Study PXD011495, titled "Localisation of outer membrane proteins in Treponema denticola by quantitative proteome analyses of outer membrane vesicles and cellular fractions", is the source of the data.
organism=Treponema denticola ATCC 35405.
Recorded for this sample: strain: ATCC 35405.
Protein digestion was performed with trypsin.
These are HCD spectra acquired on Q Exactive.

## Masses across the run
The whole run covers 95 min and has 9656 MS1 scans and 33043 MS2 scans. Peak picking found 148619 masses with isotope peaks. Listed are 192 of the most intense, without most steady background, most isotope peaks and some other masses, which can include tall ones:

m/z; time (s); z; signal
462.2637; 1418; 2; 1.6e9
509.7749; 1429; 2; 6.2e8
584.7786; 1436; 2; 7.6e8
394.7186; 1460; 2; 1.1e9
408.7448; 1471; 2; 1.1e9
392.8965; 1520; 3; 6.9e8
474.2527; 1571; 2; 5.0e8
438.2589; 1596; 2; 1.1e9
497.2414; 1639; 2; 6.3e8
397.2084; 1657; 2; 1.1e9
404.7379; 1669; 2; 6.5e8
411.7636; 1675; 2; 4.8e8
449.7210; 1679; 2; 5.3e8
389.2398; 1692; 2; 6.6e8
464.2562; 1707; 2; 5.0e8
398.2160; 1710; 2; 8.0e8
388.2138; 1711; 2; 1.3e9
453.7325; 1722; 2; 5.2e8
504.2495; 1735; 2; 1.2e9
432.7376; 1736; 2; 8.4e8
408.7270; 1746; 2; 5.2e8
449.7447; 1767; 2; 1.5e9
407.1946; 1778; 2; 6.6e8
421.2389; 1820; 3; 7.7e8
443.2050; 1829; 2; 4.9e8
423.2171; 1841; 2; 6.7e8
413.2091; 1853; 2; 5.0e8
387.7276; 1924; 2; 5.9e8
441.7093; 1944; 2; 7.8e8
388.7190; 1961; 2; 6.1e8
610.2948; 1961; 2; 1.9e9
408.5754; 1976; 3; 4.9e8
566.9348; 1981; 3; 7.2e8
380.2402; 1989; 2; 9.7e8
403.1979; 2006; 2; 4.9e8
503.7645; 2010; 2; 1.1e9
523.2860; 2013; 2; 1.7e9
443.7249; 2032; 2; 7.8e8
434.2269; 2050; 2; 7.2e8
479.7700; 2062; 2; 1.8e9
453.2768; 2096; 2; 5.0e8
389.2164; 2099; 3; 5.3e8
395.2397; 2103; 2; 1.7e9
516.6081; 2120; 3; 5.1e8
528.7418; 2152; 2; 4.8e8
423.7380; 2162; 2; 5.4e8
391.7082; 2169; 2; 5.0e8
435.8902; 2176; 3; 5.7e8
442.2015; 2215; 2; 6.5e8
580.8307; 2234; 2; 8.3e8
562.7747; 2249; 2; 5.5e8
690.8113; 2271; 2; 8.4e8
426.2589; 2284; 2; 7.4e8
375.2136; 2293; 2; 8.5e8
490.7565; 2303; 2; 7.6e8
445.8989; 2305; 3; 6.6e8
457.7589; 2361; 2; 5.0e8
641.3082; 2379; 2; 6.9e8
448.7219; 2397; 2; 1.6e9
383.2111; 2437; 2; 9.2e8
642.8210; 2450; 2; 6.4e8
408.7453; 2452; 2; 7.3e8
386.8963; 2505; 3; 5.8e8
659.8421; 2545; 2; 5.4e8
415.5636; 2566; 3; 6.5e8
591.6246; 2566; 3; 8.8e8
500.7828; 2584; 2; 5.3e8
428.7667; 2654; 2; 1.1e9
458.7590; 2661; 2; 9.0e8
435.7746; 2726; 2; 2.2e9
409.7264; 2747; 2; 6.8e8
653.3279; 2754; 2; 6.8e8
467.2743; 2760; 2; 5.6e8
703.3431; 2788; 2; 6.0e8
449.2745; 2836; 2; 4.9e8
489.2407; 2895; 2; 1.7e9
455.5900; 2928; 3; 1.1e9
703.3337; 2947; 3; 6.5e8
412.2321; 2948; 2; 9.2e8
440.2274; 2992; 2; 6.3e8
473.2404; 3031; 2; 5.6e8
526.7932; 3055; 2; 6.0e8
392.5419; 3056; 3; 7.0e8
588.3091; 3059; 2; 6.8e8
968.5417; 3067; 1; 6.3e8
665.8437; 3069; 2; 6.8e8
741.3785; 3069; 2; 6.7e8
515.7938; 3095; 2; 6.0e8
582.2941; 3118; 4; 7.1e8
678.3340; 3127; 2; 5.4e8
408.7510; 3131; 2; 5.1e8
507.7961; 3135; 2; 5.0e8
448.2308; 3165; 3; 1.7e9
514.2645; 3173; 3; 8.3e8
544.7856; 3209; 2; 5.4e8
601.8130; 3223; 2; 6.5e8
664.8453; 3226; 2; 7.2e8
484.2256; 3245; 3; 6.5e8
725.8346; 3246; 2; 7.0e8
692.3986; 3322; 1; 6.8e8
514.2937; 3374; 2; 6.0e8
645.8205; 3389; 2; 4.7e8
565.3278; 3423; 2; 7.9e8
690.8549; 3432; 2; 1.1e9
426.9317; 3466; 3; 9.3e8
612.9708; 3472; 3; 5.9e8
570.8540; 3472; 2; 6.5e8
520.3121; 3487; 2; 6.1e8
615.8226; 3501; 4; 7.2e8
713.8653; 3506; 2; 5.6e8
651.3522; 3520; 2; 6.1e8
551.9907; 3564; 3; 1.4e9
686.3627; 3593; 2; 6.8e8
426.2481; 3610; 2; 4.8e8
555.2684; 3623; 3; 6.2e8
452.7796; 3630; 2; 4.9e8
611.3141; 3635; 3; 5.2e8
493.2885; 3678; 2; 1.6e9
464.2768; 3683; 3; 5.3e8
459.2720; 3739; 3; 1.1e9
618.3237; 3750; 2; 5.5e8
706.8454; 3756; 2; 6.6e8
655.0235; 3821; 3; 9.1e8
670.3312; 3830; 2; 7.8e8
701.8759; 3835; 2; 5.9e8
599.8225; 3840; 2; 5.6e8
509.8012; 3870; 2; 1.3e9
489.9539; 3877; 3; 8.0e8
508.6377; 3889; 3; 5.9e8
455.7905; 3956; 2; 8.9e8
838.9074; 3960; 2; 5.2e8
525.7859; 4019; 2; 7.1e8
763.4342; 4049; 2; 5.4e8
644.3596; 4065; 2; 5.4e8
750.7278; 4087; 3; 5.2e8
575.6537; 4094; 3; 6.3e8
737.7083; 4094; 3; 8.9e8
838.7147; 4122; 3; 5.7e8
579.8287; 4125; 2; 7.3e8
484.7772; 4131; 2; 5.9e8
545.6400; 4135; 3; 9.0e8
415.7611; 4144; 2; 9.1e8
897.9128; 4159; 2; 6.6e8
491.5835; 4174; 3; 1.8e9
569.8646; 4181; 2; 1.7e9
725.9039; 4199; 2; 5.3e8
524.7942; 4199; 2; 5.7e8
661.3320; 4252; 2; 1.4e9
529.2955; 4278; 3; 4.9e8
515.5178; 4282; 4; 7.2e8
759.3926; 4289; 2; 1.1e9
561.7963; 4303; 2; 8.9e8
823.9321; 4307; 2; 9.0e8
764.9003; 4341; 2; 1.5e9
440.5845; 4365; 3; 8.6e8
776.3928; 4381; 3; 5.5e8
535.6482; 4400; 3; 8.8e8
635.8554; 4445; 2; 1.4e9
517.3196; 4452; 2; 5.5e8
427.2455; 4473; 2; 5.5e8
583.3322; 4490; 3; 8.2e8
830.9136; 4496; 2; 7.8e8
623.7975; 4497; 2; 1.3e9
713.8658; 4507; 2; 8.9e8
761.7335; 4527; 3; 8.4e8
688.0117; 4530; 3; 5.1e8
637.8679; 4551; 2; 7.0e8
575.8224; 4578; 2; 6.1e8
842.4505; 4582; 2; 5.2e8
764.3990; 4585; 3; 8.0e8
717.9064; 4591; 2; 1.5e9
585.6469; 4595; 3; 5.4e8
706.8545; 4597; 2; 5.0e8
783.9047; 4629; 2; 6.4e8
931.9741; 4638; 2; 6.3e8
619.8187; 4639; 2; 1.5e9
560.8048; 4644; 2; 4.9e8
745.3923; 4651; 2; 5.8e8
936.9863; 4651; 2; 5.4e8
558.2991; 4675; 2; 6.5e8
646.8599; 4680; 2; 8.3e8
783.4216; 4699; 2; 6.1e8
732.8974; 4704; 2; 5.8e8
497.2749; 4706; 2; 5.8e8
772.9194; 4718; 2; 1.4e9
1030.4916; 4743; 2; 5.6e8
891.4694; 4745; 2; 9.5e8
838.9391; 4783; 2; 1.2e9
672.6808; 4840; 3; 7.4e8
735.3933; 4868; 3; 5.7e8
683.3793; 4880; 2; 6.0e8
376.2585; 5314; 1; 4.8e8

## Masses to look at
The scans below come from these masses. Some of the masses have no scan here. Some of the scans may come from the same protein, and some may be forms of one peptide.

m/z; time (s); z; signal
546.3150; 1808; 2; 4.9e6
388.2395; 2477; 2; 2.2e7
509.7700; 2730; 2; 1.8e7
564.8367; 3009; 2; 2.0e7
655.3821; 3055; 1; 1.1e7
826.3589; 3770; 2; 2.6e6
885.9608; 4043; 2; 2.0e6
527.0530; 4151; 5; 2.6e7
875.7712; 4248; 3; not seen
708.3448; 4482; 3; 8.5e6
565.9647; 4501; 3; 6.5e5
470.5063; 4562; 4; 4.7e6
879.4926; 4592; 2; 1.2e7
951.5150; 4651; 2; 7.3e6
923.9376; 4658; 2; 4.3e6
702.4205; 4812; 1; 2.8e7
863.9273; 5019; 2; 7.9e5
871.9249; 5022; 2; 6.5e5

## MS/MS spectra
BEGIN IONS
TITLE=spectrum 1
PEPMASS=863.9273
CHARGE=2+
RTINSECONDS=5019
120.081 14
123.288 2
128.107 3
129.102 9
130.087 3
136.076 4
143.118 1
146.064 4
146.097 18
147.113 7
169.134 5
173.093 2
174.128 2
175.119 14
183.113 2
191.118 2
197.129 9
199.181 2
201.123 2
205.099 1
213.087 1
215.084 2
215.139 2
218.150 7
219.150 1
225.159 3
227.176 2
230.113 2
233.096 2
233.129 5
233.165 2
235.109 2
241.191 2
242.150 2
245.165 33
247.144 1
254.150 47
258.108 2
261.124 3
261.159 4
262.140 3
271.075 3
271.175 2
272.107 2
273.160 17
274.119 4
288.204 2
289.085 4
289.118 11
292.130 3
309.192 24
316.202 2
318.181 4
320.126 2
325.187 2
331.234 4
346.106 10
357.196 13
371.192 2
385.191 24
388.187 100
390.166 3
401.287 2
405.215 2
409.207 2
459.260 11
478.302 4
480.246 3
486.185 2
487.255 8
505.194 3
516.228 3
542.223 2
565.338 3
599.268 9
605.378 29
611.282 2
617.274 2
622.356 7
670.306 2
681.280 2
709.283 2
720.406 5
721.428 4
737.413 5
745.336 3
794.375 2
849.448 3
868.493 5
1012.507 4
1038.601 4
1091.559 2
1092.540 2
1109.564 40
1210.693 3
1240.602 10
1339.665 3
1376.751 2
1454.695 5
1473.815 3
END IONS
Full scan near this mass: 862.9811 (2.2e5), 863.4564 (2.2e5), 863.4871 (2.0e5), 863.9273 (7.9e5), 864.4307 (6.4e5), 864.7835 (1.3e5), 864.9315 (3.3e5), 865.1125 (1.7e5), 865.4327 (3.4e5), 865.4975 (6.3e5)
Leading candidate: (+26.02)-VFDVMPYEDGFLLR (prob. 85%)
Assigned peaks:
175.119: y1
288.204: y2
401.287: y3
605.378: y5
720.406: y6
849.448: y7
1012.507: y8
1109.564: y9
1240.602: y10
1339.665: y11
1454.695: y12
273.160: b2
388.187: b3
487.255: b4
271.175: y2-NH3
1091.559: y9-H2O
1092.540: y9-NH3
245.165: a2
459.260: a4
199.181: int LL-CO
205.099: int GF
227.176: int LL
233.129: int PY-CO
233.165: int FL-CO
261.124: int PY
261.159: int FL
318.181: int GFL
320.126: int DGF
390.166: int PYE
505.194: int PYED
709.283: int PYEDGF
120.081: immonium F
136.076: immonium Y

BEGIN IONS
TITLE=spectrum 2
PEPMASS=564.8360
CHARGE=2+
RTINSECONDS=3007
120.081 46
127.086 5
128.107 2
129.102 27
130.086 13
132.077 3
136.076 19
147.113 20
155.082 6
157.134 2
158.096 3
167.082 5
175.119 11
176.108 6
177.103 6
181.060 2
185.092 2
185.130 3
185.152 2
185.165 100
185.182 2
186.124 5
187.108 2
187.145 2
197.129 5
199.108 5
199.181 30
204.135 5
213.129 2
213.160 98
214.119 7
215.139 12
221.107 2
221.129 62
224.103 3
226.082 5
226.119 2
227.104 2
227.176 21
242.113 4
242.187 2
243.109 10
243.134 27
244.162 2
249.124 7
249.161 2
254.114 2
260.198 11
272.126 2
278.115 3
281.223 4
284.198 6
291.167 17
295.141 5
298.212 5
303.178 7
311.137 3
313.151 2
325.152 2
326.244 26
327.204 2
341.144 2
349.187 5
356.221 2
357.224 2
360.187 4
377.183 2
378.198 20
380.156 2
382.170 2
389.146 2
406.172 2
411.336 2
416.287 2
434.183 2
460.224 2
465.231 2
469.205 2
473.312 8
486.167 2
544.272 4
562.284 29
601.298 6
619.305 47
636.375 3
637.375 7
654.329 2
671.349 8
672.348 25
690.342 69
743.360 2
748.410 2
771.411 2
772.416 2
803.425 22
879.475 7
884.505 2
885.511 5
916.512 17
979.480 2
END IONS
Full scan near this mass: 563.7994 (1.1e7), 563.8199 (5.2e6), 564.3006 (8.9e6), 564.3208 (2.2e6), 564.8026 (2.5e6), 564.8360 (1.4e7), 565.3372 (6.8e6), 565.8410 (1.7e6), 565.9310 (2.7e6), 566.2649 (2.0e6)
Leading candidate: VILIAGPSSSGK (prob. 99%)
Assigned peaks:
147.113: y1
204.135: y2
291.167: y3
378.198: y4
465.231: y5
562.284: y6
619.305: y7
690.342: y8
803.425: y9
916.512: y10
213.160: b2
326.244: b3
129.102: y1-H2O
130.086: y1-NH3
186.124: y2-H2O
187.108: y2-NH3
360.187: y4-H2O
544.272: y6-H2O
601.298: y7-H2O
185.165: a2
127.086: int GP-CO
155.082: int GP
157.134: int IA-CO
167.082: int PS-H2O
185.092: int PS
185.130: int IA
199.181: int IL-CO
224.103: int GPS-H2O
226.119: int AGP
227.176: int IL
242.113: int GPS
254.114: int PSS-H2O
272.126: int PSS
298.212: int LIA
313.151: int AGPS

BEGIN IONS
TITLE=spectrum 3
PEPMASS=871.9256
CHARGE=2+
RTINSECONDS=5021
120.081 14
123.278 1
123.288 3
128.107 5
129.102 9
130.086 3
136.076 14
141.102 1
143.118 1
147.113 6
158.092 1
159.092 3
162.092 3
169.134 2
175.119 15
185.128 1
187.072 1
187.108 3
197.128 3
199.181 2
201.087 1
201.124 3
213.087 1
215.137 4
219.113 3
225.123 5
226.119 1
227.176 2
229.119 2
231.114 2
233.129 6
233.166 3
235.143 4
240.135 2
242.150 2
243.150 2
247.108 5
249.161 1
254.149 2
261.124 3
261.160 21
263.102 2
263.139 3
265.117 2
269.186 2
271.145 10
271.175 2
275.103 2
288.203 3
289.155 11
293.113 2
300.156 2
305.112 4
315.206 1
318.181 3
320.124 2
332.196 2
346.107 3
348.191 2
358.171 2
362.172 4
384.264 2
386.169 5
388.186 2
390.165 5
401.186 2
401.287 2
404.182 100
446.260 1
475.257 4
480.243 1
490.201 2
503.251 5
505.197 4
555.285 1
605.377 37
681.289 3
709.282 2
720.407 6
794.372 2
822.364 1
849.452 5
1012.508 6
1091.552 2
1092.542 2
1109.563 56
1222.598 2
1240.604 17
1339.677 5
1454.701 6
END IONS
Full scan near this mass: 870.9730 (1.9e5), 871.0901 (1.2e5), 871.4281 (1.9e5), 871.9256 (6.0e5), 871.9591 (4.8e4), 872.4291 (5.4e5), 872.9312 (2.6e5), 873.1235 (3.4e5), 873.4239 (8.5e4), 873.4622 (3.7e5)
Relative to scan 1, this peptide measures about 16.00 Da heavier. Shared peaks include that scan's y5, y6, y7, y8, y9, y10, y11 and y12. Shifted by that mass: that scan's b2 to 289.155, b3 to 404.182, b4 to 503.251.
Leading candidate: (+42.01)-VFDVMPYEDGFLLR (prob. 85%)
Assigned peaks:
175.119: y1
288.203: y2
401.287: y3
605.377: y5
720.407: y6
849.452: y7
1012.508: y8
1109.563: y9
555.285: y9 2+
1240.604: y10
1339.677: y11
1454.701: y12
289.155: b2
404.182: b3
503.251: b4
158.092: y1-NH3
271.175: y2-NH3
384.264: y3-NH3
1091.552: y9-H2O
1092.542: y9-NH3
1222.598: y10-H2O
271.145: b2-H2O
386.169: b3-H2O
261.160: a2
475.257: a4
199.181: int LL-CO
227.176: int LL
231.114: int VM
233.129: int PY-CO
261.124: int PY
263.102: int FD
265.117: int YE-CO
275.103: int YE-H2O
293.113: int YE
318.181: int GFL
320.124: int DGF
362.172: int FDV
390.165: int PYE
505.197: int PYED
709.282: int PYEDGF
120.081: immonium F
136.076: immonium Y

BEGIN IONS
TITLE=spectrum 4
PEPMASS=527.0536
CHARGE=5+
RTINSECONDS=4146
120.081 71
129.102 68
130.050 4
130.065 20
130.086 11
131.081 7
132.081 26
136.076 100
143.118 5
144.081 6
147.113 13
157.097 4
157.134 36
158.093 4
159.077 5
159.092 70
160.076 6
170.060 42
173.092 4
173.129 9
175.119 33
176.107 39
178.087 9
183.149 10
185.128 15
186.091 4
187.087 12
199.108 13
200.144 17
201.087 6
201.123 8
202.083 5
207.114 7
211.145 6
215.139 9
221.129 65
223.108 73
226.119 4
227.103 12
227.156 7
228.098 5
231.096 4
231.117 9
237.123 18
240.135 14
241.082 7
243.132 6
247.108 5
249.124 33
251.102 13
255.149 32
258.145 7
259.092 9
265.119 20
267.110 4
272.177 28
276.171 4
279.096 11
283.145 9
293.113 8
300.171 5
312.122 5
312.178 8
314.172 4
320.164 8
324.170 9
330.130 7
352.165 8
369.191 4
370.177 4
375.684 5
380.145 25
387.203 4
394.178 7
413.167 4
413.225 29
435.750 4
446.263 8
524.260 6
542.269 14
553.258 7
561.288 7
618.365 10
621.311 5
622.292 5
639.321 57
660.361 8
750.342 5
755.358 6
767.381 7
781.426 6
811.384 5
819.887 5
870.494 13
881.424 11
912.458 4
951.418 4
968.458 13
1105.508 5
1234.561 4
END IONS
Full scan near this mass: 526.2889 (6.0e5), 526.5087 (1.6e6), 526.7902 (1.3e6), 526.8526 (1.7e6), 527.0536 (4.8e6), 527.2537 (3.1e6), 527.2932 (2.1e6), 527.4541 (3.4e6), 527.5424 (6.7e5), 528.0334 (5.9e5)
Leading candidate: WLSYEEALEKFEHSNQPETHR via the M+1 peak (prob. 99%)
Assigned peaks:
175.119: y1
312.178: y2
413.225: y3
207.114: y3 2+
542.269: y4
639.321: y5
320.164: y5 2+
767.381: y6
881.424: y7
968.458: y8
1105.508: y9
553.258: y9 2+
1234.561: y10
755.358: y12 2+
819.887: y13 2+
300.171: b2
387.203: b3
158.093: y1-NH3
524.260: y4-H2O
621.311: y5-H2O
622.292: y5-NH3
375.684: y6-NH3 2+
951.418: y8-NH3
369.191: b3-H2O
272.177: a2
312.122: int EEA-H2O
314.172: int EAL
330.130: int EEA
380.145: int SYE
120.081: immonium F
136.076: immonium Y
159.092: immonium W

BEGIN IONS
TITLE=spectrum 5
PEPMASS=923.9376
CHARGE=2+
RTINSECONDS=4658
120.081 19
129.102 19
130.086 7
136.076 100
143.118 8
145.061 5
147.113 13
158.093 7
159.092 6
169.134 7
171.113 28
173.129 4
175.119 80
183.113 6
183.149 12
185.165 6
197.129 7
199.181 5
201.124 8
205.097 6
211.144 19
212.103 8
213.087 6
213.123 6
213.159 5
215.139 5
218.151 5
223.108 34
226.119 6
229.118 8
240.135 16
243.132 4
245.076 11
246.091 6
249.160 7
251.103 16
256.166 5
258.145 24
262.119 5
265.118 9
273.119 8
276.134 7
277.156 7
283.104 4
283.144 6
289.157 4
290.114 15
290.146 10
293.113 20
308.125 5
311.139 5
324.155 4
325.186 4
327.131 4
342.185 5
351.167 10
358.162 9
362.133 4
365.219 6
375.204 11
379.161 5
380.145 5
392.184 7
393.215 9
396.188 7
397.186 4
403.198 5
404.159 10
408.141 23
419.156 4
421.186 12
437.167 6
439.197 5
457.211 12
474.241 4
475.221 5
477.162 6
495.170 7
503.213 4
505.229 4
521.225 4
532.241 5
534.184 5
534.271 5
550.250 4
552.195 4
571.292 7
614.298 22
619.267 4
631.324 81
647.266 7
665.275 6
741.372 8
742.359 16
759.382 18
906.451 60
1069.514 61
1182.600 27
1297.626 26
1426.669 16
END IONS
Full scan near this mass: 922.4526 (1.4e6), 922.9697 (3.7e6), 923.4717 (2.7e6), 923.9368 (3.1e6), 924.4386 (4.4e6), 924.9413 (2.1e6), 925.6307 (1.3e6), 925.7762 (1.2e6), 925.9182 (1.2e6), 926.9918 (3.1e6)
Leading candidate: LGSYEDLYFQPLMDR (prob. 99%)
Assigned peaks:
175.119: y1
290.146: y2
421.186: y3
534.271: y4
631.324: y5
759.382: y6
906.451: y7
1069.514: y8
1182.600: y9
1297.626: y10
171.113: b2
258.145: b3
550.250: b5
665.275: b6
158.093: y1-NH3
273.119: y2-NH3
404.159: y3-NH3
614.298: y5-NH3
741.372: y6-H2O
742.359: y6-NH3
240.135: b3-H2O
403.198: b4-H2O
532.241: b5-H2O
647.266: b6-H2O
143.118: a2
145.061: int GS
183.149: int PL-CO
201.124: int DL-CO
211.144: int PL
223.108: int SY-CO
226.119: int QP
229.118: int DL
245.076: int ED
249.160: int LY-CO
251.103: int SY
265.118: int YE-CO
276.134: int FQ
277.156: int LY
283.144: int YF-CO
290.114: int GSY-H2O
293.113: int YE
308.125: int GSY
311.139: int YF
342.185: int PLM
358.162: int EDL
362.133: int SYE-H2O
380.145: int SYE
392.184: int DLY
408.141: int YED
437.167: int GSYE
439.197: int YFQ
457.211: int PLMD
495.170: int SYED
521.225: int YEDL
120.081: immonium F
136.076: immonium Y

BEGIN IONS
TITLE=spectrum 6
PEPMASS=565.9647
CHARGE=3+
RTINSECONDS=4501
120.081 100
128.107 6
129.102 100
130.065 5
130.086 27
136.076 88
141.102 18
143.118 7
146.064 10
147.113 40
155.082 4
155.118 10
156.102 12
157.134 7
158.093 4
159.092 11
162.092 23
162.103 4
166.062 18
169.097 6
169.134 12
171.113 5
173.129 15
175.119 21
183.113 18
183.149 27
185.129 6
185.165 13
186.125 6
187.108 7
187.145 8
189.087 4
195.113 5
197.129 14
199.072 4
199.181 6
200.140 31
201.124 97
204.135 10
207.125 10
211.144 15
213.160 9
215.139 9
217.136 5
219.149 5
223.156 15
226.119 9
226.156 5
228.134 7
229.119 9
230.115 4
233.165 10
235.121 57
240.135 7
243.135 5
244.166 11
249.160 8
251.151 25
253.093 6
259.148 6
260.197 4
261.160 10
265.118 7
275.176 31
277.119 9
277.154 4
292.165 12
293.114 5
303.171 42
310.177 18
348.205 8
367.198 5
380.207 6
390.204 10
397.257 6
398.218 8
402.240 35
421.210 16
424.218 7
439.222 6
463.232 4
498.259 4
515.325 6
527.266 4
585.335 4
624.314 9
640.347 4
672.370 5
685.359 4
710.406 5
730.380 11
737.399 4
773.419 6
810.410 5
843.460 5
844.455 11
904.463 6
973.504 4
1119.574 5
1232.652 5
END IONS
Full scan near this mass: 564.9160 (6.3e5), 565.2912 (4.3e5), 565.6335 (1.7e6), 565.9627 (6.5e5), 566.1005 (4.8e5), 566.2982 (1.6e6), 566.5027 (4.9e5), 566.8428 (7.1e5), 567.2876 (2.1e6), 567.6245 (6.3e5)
Leading candidate: DIPHLFEIYKEYK via the M+1 peak (prob. 95%)
Assigned peaks:
147.113: y1
310.177: y2
439.222: y3
730.380: y5
843.460: y6
1119.574: y8
1232.652: y9
685.359: y10 2+
229.119: b2
463.232: b4
129.102: y1-H2O
130.086: y1-NH3
292.165: y2-H2O
421.210: y3-H2O
201.124: a2
348.205: int IPH
390.204: int LFE
398.218: int HLF
624.314: int PHLFE
737.399: int PHLFEI
120.081: immonium F
136.076: immonium Y

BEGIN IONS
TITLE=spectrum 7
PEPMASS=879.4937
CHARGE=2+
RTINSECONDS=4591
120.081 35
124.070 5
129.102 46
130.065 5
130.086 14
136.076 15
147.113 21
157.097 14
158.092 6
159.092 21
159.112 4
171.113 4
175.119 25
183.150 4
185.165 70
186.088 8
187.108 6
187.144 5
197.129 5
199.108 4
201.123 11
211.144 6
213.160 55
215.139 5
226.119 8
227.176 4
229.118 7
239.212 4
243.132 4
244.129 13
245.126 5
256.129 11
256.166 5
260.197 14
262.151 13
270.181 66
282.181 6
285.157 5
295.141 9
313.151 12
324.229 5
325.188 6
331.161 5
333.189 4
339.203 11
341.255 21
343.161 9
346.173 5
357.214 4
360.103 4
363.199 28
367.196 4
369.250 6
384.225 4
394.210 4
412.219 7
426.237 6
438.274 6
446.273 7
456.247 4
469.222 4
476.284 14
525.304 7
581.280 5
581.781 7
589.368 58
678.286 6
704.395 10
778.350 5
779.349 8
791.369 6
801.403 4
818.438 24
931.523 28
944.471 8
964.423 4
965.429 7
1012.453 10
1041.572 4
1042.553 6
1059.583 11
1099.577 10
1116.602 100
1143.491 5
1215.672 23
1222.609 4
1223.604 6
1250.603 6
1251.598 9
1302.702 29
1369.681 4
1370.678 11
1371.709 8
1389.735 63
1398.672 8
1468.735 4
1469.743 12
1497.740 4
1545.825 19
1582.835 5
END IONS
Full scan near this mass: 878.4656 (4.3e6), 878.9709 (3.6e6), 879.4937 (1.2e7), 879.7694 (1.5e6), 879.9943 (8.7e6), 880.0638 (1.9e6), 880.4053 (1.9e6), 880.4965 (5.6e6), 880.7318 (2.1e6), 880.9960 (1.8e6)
Leading candidate: LVGVSSVGQLNDLITSR (prob. 99%)
Assigned peaks:
175.119: y1
262.151: y2
363.199: y3
476.284: y4
589.368: y5
704.395: y6
818.438: y7
931.523: y8
1059.583: y9
1116.602: y10
1215.672: y11
1302.702: y12
1389.735: y13
1545.825: y15
213.160: b2
270.181: b3
369.250: b4
158.092: y1-NH3
245.126: y2-NH3
346.173: y3-NH3
1041.572: y9-H2O
1042.553: y9-NH3
1099.577: y10-NH3
438.274: b5-H2O
525.304: b6-H2O
185.165: a2
341.255: a4
129.102: int VG-CO
157.097: int VG
159.112: int VS-CO
186.088: int GQ
187.108: int VS
187.144: int IT-CO
197.129: int IT-H2O
201.123: int DL-CO
215.139: int IT
226.119: int GVS-H2O
227.176: int LI
229.118: int DL
244.129: int GVS
256.166: int VGV
285.157: int VGQ
331.161: int GVSS
343.161: int LND
456.247: int LNDL

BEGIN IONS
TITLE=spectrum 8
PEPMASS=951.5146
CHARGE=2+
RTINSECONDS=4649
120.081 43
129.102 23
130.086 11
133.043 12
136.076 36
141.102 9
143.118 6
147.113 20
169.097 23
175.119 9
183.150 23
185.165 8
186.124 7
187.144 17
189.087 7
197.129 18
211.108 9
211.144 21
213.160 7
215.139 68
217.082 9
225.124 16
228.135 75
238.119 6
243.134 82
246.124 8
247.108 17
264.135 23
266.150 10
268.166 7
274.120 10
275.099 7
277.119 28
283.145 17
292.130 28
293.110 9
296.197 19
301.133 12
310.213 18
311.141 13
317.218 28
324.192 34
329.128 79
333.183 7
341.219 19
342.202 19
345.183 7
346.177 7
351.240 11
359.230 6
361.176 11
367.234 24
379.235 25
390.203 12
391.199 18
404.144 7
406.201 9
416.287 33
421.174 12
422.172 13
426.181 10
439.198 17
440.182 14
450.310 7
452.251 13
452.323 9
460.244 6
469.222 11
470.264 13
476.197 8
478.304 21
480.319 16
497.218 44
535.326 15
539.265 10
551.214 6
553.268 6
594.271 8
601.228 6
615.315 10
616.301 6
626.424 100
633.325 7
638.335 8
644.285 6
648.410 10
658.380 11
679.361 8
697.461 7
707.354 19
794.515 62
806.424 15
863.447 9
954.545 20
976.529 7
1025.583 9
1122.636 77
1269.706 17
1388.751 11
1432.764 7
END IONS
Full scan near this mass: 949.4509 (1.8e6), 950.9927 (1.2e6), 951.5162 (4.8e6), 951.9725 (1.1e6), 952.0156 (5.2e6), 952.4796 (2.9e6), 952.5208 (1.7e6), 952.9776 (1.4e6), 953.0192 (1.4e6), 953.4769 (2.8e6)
Leading candidate: ELVQYFPAC(+57.02)PAPIVGIK (prob. 99%)
Assigned peaks:
147.113: y1
317.218: y3
416.287: y4
626.424: y6
697.461: y7
794.515: y8
954.545: y9
1025.583: y10
1122.636: y11
1269.706: y12
1432.764: y13
243.134: b2
342.202: b3
470.264: b4
633.325: b5
129.102: y1-H2O
130.086: y1-NH3
225.124: b2-H2O
324.192: b3-H2O
452.251: b4-H2O
615.315: b5-H2O
616.301: b5-NH3
215.139: a2
141.102: int PA-CO
169.097: int PA
183.150: int PI-CO
185.165: int LV-CO
211.144: int PI
213.160: int LV
228.135: int VQ
264.135: int QY-CO
266.150: int PAP
283.145: int YF-CO
292.130: int QY
310.213: int PIV
311.141: int YF
329.128: int PAC(+57.02)
341.219: int LVQ
367.234: int PIVG
379.235: int PAPI
391.199: int VQY
426.181: int PAC(+57.02)P
439.198: int QYF
476.197: int FPAC(+57.02)
478.304: int PAPIV
480.319: int PIVGI
497.218: int PAC(+57.02)PA
535.326: int PAPIVG
594.271: int PAC(+57.02)PAP
120.081: immonium F
133.043: immonium C(cam)
136.076: immonium Y

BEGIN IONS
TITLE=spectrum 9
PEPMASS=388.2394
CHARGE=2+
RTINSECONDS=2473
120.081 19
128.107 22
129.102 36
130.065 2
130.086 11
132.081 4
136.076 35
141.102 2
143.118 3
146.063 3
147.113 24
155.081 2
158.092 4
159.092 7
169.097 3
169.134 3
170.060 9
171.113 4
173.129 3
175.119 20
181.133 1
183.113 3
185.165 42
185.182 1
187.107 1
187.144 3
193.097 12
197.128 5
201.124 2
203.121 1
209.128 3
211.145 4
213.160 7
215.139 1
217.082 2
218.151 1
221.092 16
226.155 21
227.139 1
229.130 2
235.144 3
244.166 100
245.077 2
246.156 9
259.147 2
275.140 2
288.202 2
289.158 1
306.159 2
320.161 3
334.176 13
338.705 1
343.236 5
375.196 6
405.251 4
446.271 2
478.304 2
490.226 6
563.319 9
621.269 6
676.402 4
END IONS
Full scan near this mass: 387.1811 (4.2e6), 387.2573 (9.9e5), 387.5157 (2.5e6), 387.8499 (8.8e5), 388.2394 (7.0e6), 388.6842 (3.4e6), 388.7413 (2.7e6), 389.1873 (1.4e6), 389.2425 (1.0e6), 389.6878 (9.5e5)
Leading candidate: VLGYVPK (prob. 95%)
Assigned peaks:
147.113: y1
244.166: y2
343.236: y3
563.319: y5
676.402: y6
338.705: y6 2+
213.160: b2
129.102: y1-H2O
130.086: y1-NH3
226.155: y2-H2O
227.139: y2-NH3
185.165: a2
143.118: int LG-CO
169.134: int VP-CO
171.113: int LG
193.097: int GY-CO
197.128: int VP
221.092: int GY
320.161: int GYV
334.176: int LGY
136.076: immonium Y

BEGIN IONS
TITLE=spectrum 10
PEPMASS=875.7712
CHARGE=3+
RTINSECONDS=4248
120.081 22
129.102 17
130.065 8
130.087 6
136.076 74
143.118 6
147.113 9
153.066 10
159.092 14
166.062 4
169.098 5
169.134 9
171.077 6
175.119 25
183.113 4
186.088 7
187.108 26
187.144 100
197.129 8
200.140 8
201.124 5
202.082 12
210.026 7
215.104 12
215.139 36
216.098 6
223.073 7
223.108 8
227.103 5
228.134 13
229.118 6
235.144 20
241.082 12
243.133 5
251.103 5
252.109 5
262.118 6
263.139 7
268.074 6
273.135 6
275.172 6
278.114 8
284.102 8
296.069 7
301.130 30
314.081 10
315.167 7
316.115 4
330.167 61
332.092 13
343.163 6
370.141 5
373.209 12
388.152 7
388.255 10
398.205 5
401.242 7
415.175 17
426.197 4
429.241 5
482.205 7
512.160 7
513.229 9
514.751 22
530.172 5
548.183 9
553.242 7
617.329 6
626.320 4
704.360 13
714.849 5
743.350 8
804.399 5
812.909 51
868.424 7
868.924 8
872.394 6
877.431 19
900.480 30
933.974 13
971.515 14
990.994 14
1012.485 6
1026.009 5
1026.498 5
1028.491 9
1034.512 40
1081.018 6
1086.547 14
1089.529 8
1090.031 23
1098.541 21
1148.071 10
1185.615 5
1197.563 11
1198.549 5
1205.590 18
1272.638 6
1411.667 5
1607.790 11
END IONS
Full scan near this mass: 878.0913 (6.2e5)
Leading candidate: TIDVQSNIEPVTLADREGSNFYR via the M+1 peak (prob. 99%)
Assigned peaks:
175.119: y1
243.133: y3 2+
743.350: y6
872.394: y7
1028.491: y8
514.751: y8 2+
714.849: y12 2+
812.909: y14 2+
877.431: y15 2+
933.974: y16 2+
990.994: y17 2+
1034.512: y18 2+
1098.541: y19 2+
1148.071: y20 2+
1205.590: y21 2+
215.139: b2
330.167: b3
1411.667: y12-NH3
1607.790: y14-NH3
804.399: y14-NH3 2+
868.424: y15-H2O 2+
868.924: y15-NH3 2+
1089.529: y19-H2O 2+
1090.031: y19-NH3 2+
197.129: b2-H2O
626.320: b6-H2O
187.144: a2
183.113: int VT-H2O
187.108: int DV-CO
200.140: int VQ-CO
201.124: int VT
202.082: int SN
215.104: int DV
216.098: int QS
227.103: int EP
228.134: int VQ
229.118: int ID
262.118: int NF
315.167: int VQS
343.163: int DVQ
120.081: immonium F
136.076: immonium Y

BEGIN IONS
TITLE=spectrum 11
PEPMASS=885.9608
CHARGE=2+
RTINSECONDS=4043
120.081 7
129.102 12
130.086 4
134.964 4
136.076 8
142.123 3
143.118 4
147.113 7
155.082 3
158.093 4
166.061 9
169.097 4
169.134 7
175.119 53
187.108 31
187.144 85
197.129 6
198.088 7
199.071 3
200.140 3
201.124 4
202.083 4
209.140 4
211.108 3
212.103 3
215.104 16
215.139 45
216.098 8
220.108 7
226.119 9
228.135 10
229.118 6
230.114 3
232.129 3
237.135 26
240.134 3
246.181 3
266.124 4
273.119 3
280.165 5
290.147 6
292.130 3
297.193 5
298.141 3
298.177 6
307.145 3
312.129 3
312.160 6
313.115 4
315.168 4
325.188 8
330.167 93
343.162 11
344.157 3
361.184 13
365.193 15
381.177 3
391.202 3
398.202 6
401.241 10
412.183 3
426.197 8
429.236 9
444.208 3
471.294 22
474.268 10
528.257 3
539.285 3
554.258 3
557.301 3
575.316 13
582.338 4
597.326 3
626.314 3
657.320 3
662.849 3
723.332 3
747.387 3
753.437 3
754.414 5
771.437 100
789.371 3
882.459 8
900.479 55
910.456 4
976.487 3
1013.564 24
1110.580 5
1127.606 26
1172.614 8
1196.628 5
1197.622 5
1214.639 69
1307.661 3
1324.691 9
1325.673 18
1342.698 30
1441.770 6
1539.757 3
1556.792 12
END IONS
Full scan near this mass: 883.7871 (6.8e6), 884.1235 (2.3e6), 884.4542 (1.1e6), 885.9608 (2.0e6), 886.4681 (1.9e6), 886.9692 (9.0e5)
Leading candidate: TIDVQSNIEPVTLADR (prob. 90%)
Assigned peaks:
175.119: y1
290.147: y2
361.184: y3
474.268: y4
575.316: y5
771.437: y7
900.479: y8
1013.564: y9
1127.606: y10
1214.639: y11
1342.698: y12
1441.770: y13
1556.792: y14
215.139: b2
330.167: b3
429.236: b4
1196.628: b11
158.093: y1-NH3
273.119: y2-NH3
344.157: y3-NH3
754.414: y7-NH3
1110.580: y10-NH3
1197.622: y11-NH3
1324.691: y12-H2O
1325.673: y12-NH3
662.849: y12-H2O 2+
1539.757: y14-NH3
197.129: b2-H2O
539.285: b5-H2O
626.314: b6-H2O
187.144: a2
401.241: a4
187.108: int DV-CO
198.088: int QS-H2O
200.140: int VQ-CO
201.124: int VT
202.083: int SN
215.104: int DV
216.098: int QS
228.135: int VQ
229.118: int ID
280.165: int PVT-H2O
298.177: int PVT
315.168: int VQS
343.162: int DVQ
444.208: int SNIE
597.326: int PVTLAD
Likely also present: VHQYFNVGLIQPGAVK (2+, m/z 885.49): y1 147.113, b2 237.135, y2 246.181, b3 365.193, y5 471.294, b4 528.257, b6 789.371

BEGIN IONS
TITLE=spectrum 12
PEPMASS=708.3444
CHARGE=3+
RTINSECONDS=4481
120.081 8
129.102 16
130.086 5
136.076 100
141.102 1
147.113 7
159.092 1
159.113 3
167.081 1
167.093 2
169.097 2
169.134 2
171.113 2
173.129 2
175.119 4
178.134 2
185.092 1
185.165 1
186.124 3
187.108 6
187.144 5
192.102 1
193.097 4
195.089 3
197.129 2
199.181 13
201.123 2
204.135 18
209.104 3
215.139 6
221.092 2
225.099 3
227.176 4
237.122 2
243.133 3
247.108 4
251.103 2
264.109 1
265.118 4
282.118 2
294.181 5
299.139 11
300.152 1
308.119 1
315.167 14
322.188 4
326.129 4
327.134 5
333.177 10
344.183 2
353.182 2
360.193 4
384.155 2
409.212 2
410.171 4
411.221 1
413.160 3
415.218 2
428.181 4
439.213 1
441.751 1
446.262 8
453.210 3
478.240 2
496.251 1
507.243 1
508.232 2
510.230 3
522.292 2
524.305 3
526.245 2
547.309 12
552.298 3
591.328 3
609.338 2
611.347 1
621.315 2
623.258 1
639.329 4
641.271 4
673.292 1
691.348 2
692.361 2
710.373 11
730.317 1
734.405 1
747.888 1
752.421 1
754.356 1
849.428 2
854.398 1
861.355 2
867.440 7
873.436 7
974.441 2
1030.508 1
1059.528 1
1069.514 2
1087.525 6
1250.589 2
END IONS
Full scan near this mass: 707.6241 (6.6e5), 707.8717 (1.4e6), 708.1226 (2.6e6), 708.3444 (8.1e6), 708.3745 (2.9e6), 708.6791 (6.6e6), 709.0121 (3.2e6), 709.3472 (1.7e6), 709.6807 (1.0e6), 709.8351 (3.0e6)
Leading candidate: LLMGHSLDYGYYYTLEGK (prob. 99%)
Assigned peaks:
147.113: y1
204.135: y2
333.177: y3
167.093: y3 2+
446.262: y4
547.309: y5
710.373: y6
873.436: y7
227.176: b2
552.298: b5
639.329: b6
752.421: b7
867.440: b8
1030.508: b9
1087.525: b10
1250.589: b11
129.102: y1-H2O
130.086: y1-NH3
186.124: y2-H2O
187.108: y2-NH3
315.167: y3-H2O
692.361: y6-H2O
621.315: b6-H2O
734.405: b7-H2O
849.428: b8-H2O
1069.514: b10-H2O
199.181: a2
524.305: a5
1059.528: a10
173.129: int SL-CO
187.144: int TL-CO
193.097: int YG-CO
195.089: int GH
197.129: int TL-H2O
201.123: int SL
215.139: int TL
221.092: int YG
225.099: int HS
237.122: int YT-CO
243.133: int LE
247.108: int YT-H2O
264.109: int GHS-H2O
265.118: int YT
282.118: int GHS
299.139: int YY-CO
326.129: int MGH
327.134: int YY
344.183: int TLE
384.155: int YGY
410.171: int YYT-H2O
413.160: int MGHS
428.181: int YYT
439.213: int LMGH
453.210: int HSLD
507.243: int YTLE
136.076: immonium Y

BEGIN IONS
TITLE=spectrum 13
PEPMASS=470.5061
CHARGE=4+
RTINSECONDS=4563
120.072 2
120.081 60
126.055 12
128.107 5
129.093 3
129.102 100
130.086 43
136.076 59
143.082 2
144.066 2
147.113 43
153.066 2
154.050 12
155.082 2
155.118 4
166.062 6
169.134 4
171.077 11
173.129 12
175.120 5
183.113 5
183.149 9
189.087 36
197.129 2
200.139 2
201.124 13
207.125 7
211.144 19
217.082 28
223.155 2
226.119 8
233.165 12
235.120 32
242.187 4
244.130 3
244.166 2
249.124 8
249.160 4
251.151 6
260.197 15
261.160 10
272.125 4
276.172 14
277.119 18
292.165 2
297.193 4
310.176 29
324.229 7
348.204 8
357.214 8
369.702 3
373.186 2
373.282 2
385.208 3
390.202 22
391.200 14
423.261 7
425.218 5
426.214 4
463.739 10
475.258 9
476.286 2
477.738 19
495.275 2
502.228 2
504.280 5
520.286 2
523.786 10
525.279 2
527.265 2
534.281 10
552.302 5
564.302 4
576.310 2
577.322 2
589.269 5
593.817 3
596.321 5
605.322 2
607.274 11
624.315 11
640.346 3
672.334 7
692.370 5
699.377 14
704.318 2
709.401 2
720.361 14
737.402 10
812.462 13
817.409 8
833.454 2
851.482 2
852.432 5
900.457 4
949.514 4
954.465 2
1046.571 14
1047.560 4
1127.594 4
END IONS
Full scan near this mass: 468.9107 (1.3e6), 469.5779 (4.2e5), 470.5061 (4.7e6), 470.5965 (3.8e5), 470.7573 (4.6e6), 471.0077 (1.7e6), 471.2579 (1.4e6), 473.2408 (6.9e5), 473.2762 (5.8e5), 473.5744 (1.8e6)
Leading candidate: LSEFKDIPHLFEIYK (prob. 99%)
Assigned peaks:
147.113: y1
310.176: y2
423.261: y3
552.302: y4
699.377: y5
812.462: y6
949.514: y7
475.258: y7 2+
1046.571: y8
523.786: y8 2+
201.124: b2
605.322: b5
720.361: b6
833.454: b7
534.281: b9 2+
129.102: y1-H2O
130.086: y1-NH3
292.165: y2-H2O
183.113: b2-H2O
525.279: b9-H2O 2+
173.129: a2
348.204: int IPH
357.214: int KDI
390.202: int LFE
391.200: int FKD
495.275: int PHLF
504.280: int FKDI
527.265: int HLFE
624.315: int PHLFE
737.402: int PHLFEI
120.081: immonium F
136.076: immonium Y

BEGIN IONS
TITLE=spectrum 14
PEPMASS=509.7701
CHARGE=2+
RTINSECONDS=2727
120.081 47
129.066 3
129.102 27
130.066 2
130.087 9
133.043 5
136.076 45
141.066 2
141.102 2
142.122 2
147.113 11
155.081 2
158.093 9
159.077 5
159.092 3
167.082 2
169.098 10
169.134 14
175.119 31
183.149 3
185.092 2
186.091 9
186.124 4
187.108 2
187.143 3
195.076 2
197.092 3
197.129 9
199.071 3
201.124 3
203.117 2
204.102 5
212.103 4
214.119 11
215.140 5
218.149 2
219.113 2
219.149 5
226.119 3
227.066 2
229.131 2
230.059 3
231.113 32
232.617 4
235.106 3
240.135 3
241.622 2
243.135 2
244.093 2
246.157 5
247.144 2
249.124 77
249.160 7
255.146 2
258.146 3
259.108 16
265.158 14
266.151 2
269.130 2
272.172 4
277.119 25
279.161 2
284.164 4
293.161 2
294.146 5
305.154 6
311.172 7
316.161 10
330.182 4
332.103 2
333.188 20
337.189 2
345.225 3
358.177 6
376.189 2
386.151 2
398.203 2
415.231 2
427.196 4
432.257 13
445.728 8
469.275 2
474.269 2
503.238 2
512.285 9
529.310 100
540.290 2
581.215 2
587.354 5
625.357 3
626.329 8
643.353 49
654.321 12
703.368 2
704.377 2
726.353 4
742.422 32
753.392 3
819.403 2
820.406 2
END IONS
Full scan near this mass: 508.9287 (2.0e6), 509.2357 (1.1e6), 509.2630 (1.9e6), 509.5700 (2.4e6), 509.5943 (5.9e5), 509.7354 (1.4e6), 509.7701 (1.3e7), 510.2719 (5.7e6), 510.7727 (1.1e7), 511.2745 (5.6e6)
Leading candidate: EFVNPVSAR (prob. 99%)
Assigned peaks:
175.119: y1
246.157: y2
333.188: y3
432.257: y4
529.310: y5
265.158: y5 2+
643.353: y6
742.422: y7
277.119: b2
376.189: b3
158.093: y1-NH3
229.131: y2-NH3
316.161: y3-NH3
415.231: y4-NH3
512.285: y5-NH3
626.329: y6-NH3
259.108: b2-H2O
358.177: b3-H2O
249.124: a2
141.066: int SA-H2O
159.077: int SA
169.098: int VS-H2O
169.134: int PV-CO
186.124: int VN-CO
187.108: int VS
197.129: int PV
212.103: int NP
214.119: int VN
219.149: int FV-CO
240.135: int VSA-H2O
247.144: int FV
258.146: int VSA
311.172: int VNP
398.203: int NPVS
120.081: immonium F

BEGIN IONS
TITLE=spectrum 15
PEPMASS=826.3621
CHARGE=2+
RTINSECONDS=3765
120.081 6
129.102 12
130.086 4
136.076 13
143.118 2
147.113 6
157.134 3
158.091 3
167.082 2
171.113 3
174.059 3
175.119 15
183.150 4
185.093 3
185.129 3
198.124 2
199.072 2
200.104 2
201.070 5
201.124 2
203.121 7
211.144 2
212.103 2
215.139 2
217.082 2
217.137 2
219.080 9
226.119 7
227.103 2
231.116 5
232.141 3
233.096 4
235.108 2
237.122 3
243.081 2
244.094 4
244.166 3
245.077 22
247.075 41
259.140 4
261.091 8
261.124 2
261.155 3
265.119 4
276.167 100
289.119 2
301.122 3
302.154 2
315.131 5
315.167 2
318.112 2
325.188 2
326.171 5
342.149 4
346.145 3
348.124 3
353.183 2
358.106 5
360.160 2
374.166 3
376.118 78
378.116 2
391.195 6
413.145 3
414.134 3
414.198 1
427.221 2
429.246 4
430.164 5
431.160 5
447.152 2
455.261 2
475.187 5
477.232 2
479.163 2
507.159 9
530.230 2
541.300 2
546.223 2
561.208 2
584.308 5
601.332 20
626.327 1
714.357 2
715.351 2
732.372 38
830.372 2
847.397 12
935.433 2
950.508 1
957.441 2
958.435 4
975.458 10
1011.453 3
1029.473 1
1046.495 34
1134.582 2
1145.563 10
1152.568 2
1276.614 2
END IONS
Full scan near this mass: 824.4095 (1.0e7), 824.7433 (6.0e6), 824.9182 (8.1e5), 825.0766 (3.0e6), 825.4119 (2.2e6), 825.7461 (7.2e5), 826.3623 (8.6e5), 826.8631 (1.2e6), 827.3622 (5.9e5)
Leading candidate: MDEMVAQDMPIDTR (prob. 99%)
Assigned peaks:
175.119: y1
276.167: y2
391.195: y3
601.332: y5
732.372: y6
847.397: y7
975.458: y8
1046.495: y9
1145.563: y10
1276.614: y11
247.075: b2
376.118: b3
507.159: b4
158.091: y1-NH3
259.140: y2-NH3
374.166: y3-NH3
584.308: y5-NH3
714.357: y6-H2O
715.351: y6-NH3
830.372: y7-NH3
957.441: y8-H2O
958.435: y8-NH3
1029.473: y9-NH3
358.106: b3-H2O
219.080: a2
348.124: a3
479.163: a4
143.118: int VA-CO
171.113: int VA
183.150: int PI-CO
199.072: int DT-H2O
200.104: int AQ
203.121: int MV-CO
211.144: int PI
217.082: int DT
231.116: int MV
233.096: int EM-CO
243.081: int EM-H2O
244.094: int QD
245.077: int DE
261.091: int EM
302.154: int MVA
315.131: int AQD
326.171: int PID
342.149: int EMV-H2O
360.160: int EMV
414.198: int VAQD
427.221: int PIDT
475.187: int DEMV

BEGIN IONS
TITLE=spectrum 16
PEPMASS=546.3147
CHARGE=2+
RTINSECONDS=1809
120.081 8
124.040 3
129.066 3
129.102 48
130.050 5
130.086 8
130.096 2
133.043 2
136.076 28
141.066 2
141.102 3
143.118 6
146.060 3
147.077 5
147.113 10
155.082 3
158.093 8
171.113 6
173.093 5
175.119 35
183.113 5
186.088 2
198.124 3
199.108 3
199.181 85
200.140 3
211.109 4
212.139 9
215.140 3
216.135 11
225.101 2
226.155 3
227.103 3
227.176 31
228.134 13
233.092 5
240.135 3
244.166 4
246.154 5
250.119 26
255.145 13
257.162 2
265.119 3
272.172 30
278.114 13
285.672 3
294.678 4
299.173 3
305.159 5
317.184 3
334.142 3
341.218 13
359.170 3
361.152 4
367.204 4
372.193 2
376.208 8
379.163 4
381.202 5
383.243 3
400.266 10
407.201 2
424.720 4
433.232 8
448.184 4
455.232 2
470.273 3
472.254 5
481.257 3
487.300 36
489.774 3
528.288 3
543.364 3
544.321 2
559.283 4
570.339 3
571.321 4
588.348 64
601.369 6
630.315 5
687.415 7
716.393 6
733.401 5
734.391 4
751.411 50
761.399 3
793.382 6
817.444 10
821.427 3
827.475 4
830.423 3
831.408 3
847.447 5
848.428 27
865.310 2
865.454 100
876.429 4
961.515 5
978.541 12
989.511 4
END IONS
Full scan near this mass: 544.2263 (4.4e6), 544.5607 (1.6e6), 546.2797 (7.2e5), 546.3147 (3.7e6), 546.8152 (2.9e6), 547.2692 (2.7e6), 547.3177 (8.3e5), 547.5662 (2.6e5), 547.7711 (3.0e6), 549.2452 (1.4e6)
Leading candidate: LLNYTSKPR (prob. 99%)
Assigned peaks:
175.119: y1
272.172: y2
400.266: y3
487.300: y4
588.348: y5
294.678: y5 2+
751.411: y6
376.208: y6 2+
865.454: y7
433.232: y7 2+
978.541: y8
489.774: y8 2+
227.176: b2
341.218: b3
158.093: y1-NH3
255.145: y2-NH3
383.243: y3-NH3
470.273: y4-NH3
570.339: y5-H2O
571.321: y5-NH3
285.672: y5-H2O 2+
733.401: y6-H2O
734.391: y6-NH3
367.204: y6-H2O 2+
847.447: y7-H2O
848.428: y7-NH3
424.720: y7-NH3 2+
961.515: y8-NH3
481.257: y8-NH3 2+
199.181: a2
198.124: int SK-H2O
200.140: int LN-CO
216.135: int SK
226.155: int KP
228.134: int LN
250.119: int NY-CO
265.119: int YT
278.114: int NY
299.173: int TSK-H2O
317.184: int TSK
361.152: int NYT-H2O
379.163: int NYT
136.076: immonium Y

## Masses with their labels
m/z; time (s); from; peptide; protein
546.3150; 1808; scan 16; LLNYTSKPR; Phosphoribulokinase/uridine kinase family protein (Q73KC9)
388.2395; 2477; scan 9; VLGYVPK; Phosphoribulokinase/uridine kinase family protein (Q73KC9)
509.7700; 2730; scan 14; EFVNPVSAR; Phosphoribulokinase/uridine kinase family protein (Q73KC9)
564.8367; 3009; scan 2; VILIAGPSSSGK; Phosphoribulokinase/uridine kinase family protein (Q73KC9)
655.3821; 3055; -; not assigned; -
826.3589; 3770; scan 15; MDEMVAQDMPIDTR; Phosphoribulokinase/uridine kinase family protein (Q73KC9)
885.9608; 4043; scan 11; TIDVQSNIEPVTLADR; Phosphoribulokinase/uridine kinase family protein (Q73KC9)
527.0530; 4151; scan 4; WLSYEEALEKFEHSNQPETHR via the M+1 peak; Phosphoribulokinase/uridine kinase family protein (Q73KC9)
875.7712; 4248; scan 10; TIDVQSNIEPVTLADREGSNFYR via the M+1 peak; Phosphoribulokinase/uridine kinase family protein (Q73KC9)
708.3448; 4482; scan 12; LLMGHSLDYGYYYTLEGK; Phosphoribulokinase/uridine kinase family protein (Q73KC9)
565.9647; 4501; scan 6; DIPHLFEIYKEYK via the M+1 peak; Phosphoribulokinase/uridine kinase family protein (Q73KC9)
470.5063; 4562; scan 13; LSEFKDIPHLFEIYK; Phosphoribulokinase/uridine kinase family protein (Q73KC9)
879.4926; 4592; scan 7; LVGVSSVGQLNDLITSR; Phosphoribulokinase/uridine kinase family protein (Q73KC9)
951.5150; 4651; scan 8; ELVQYFPAC(+57.02)PAPIVGIK; Phosphoribulokinase/uridine kinase family protein (Q73KC9)
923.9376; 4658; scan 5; LGSYEDLYFQPLMDR; Phosphoribulokinase/uridine kinase family protein (Q73KC9)
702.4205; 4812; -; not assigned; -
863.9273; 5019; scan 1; (+26.02)-VFDVMPYEDGFLLR; Phosphoribulokinase/uridine kinase family protein (Q73KC9)
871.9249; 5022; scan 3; (+42.01)-VFDVMPYEDGFLLR; Phosphoribulokinase/uridine kinase family protein (Q73KC9)

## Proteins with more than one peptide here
- Scans 1, 2, 3, 4, 5, 6, 7, 8, 9, 10, 11, 12, 13, 14, 15 and 16: 15 peptides of Phosphoribulokinase/uridine kinase family protein (TDE_2289, Q73KC9). These scans cover residues 15-40, 51-73, 93-110, 124-167, 173-187, 193-206, 216-233, 238-254, 286-297 and 310-316 of its 550 residues.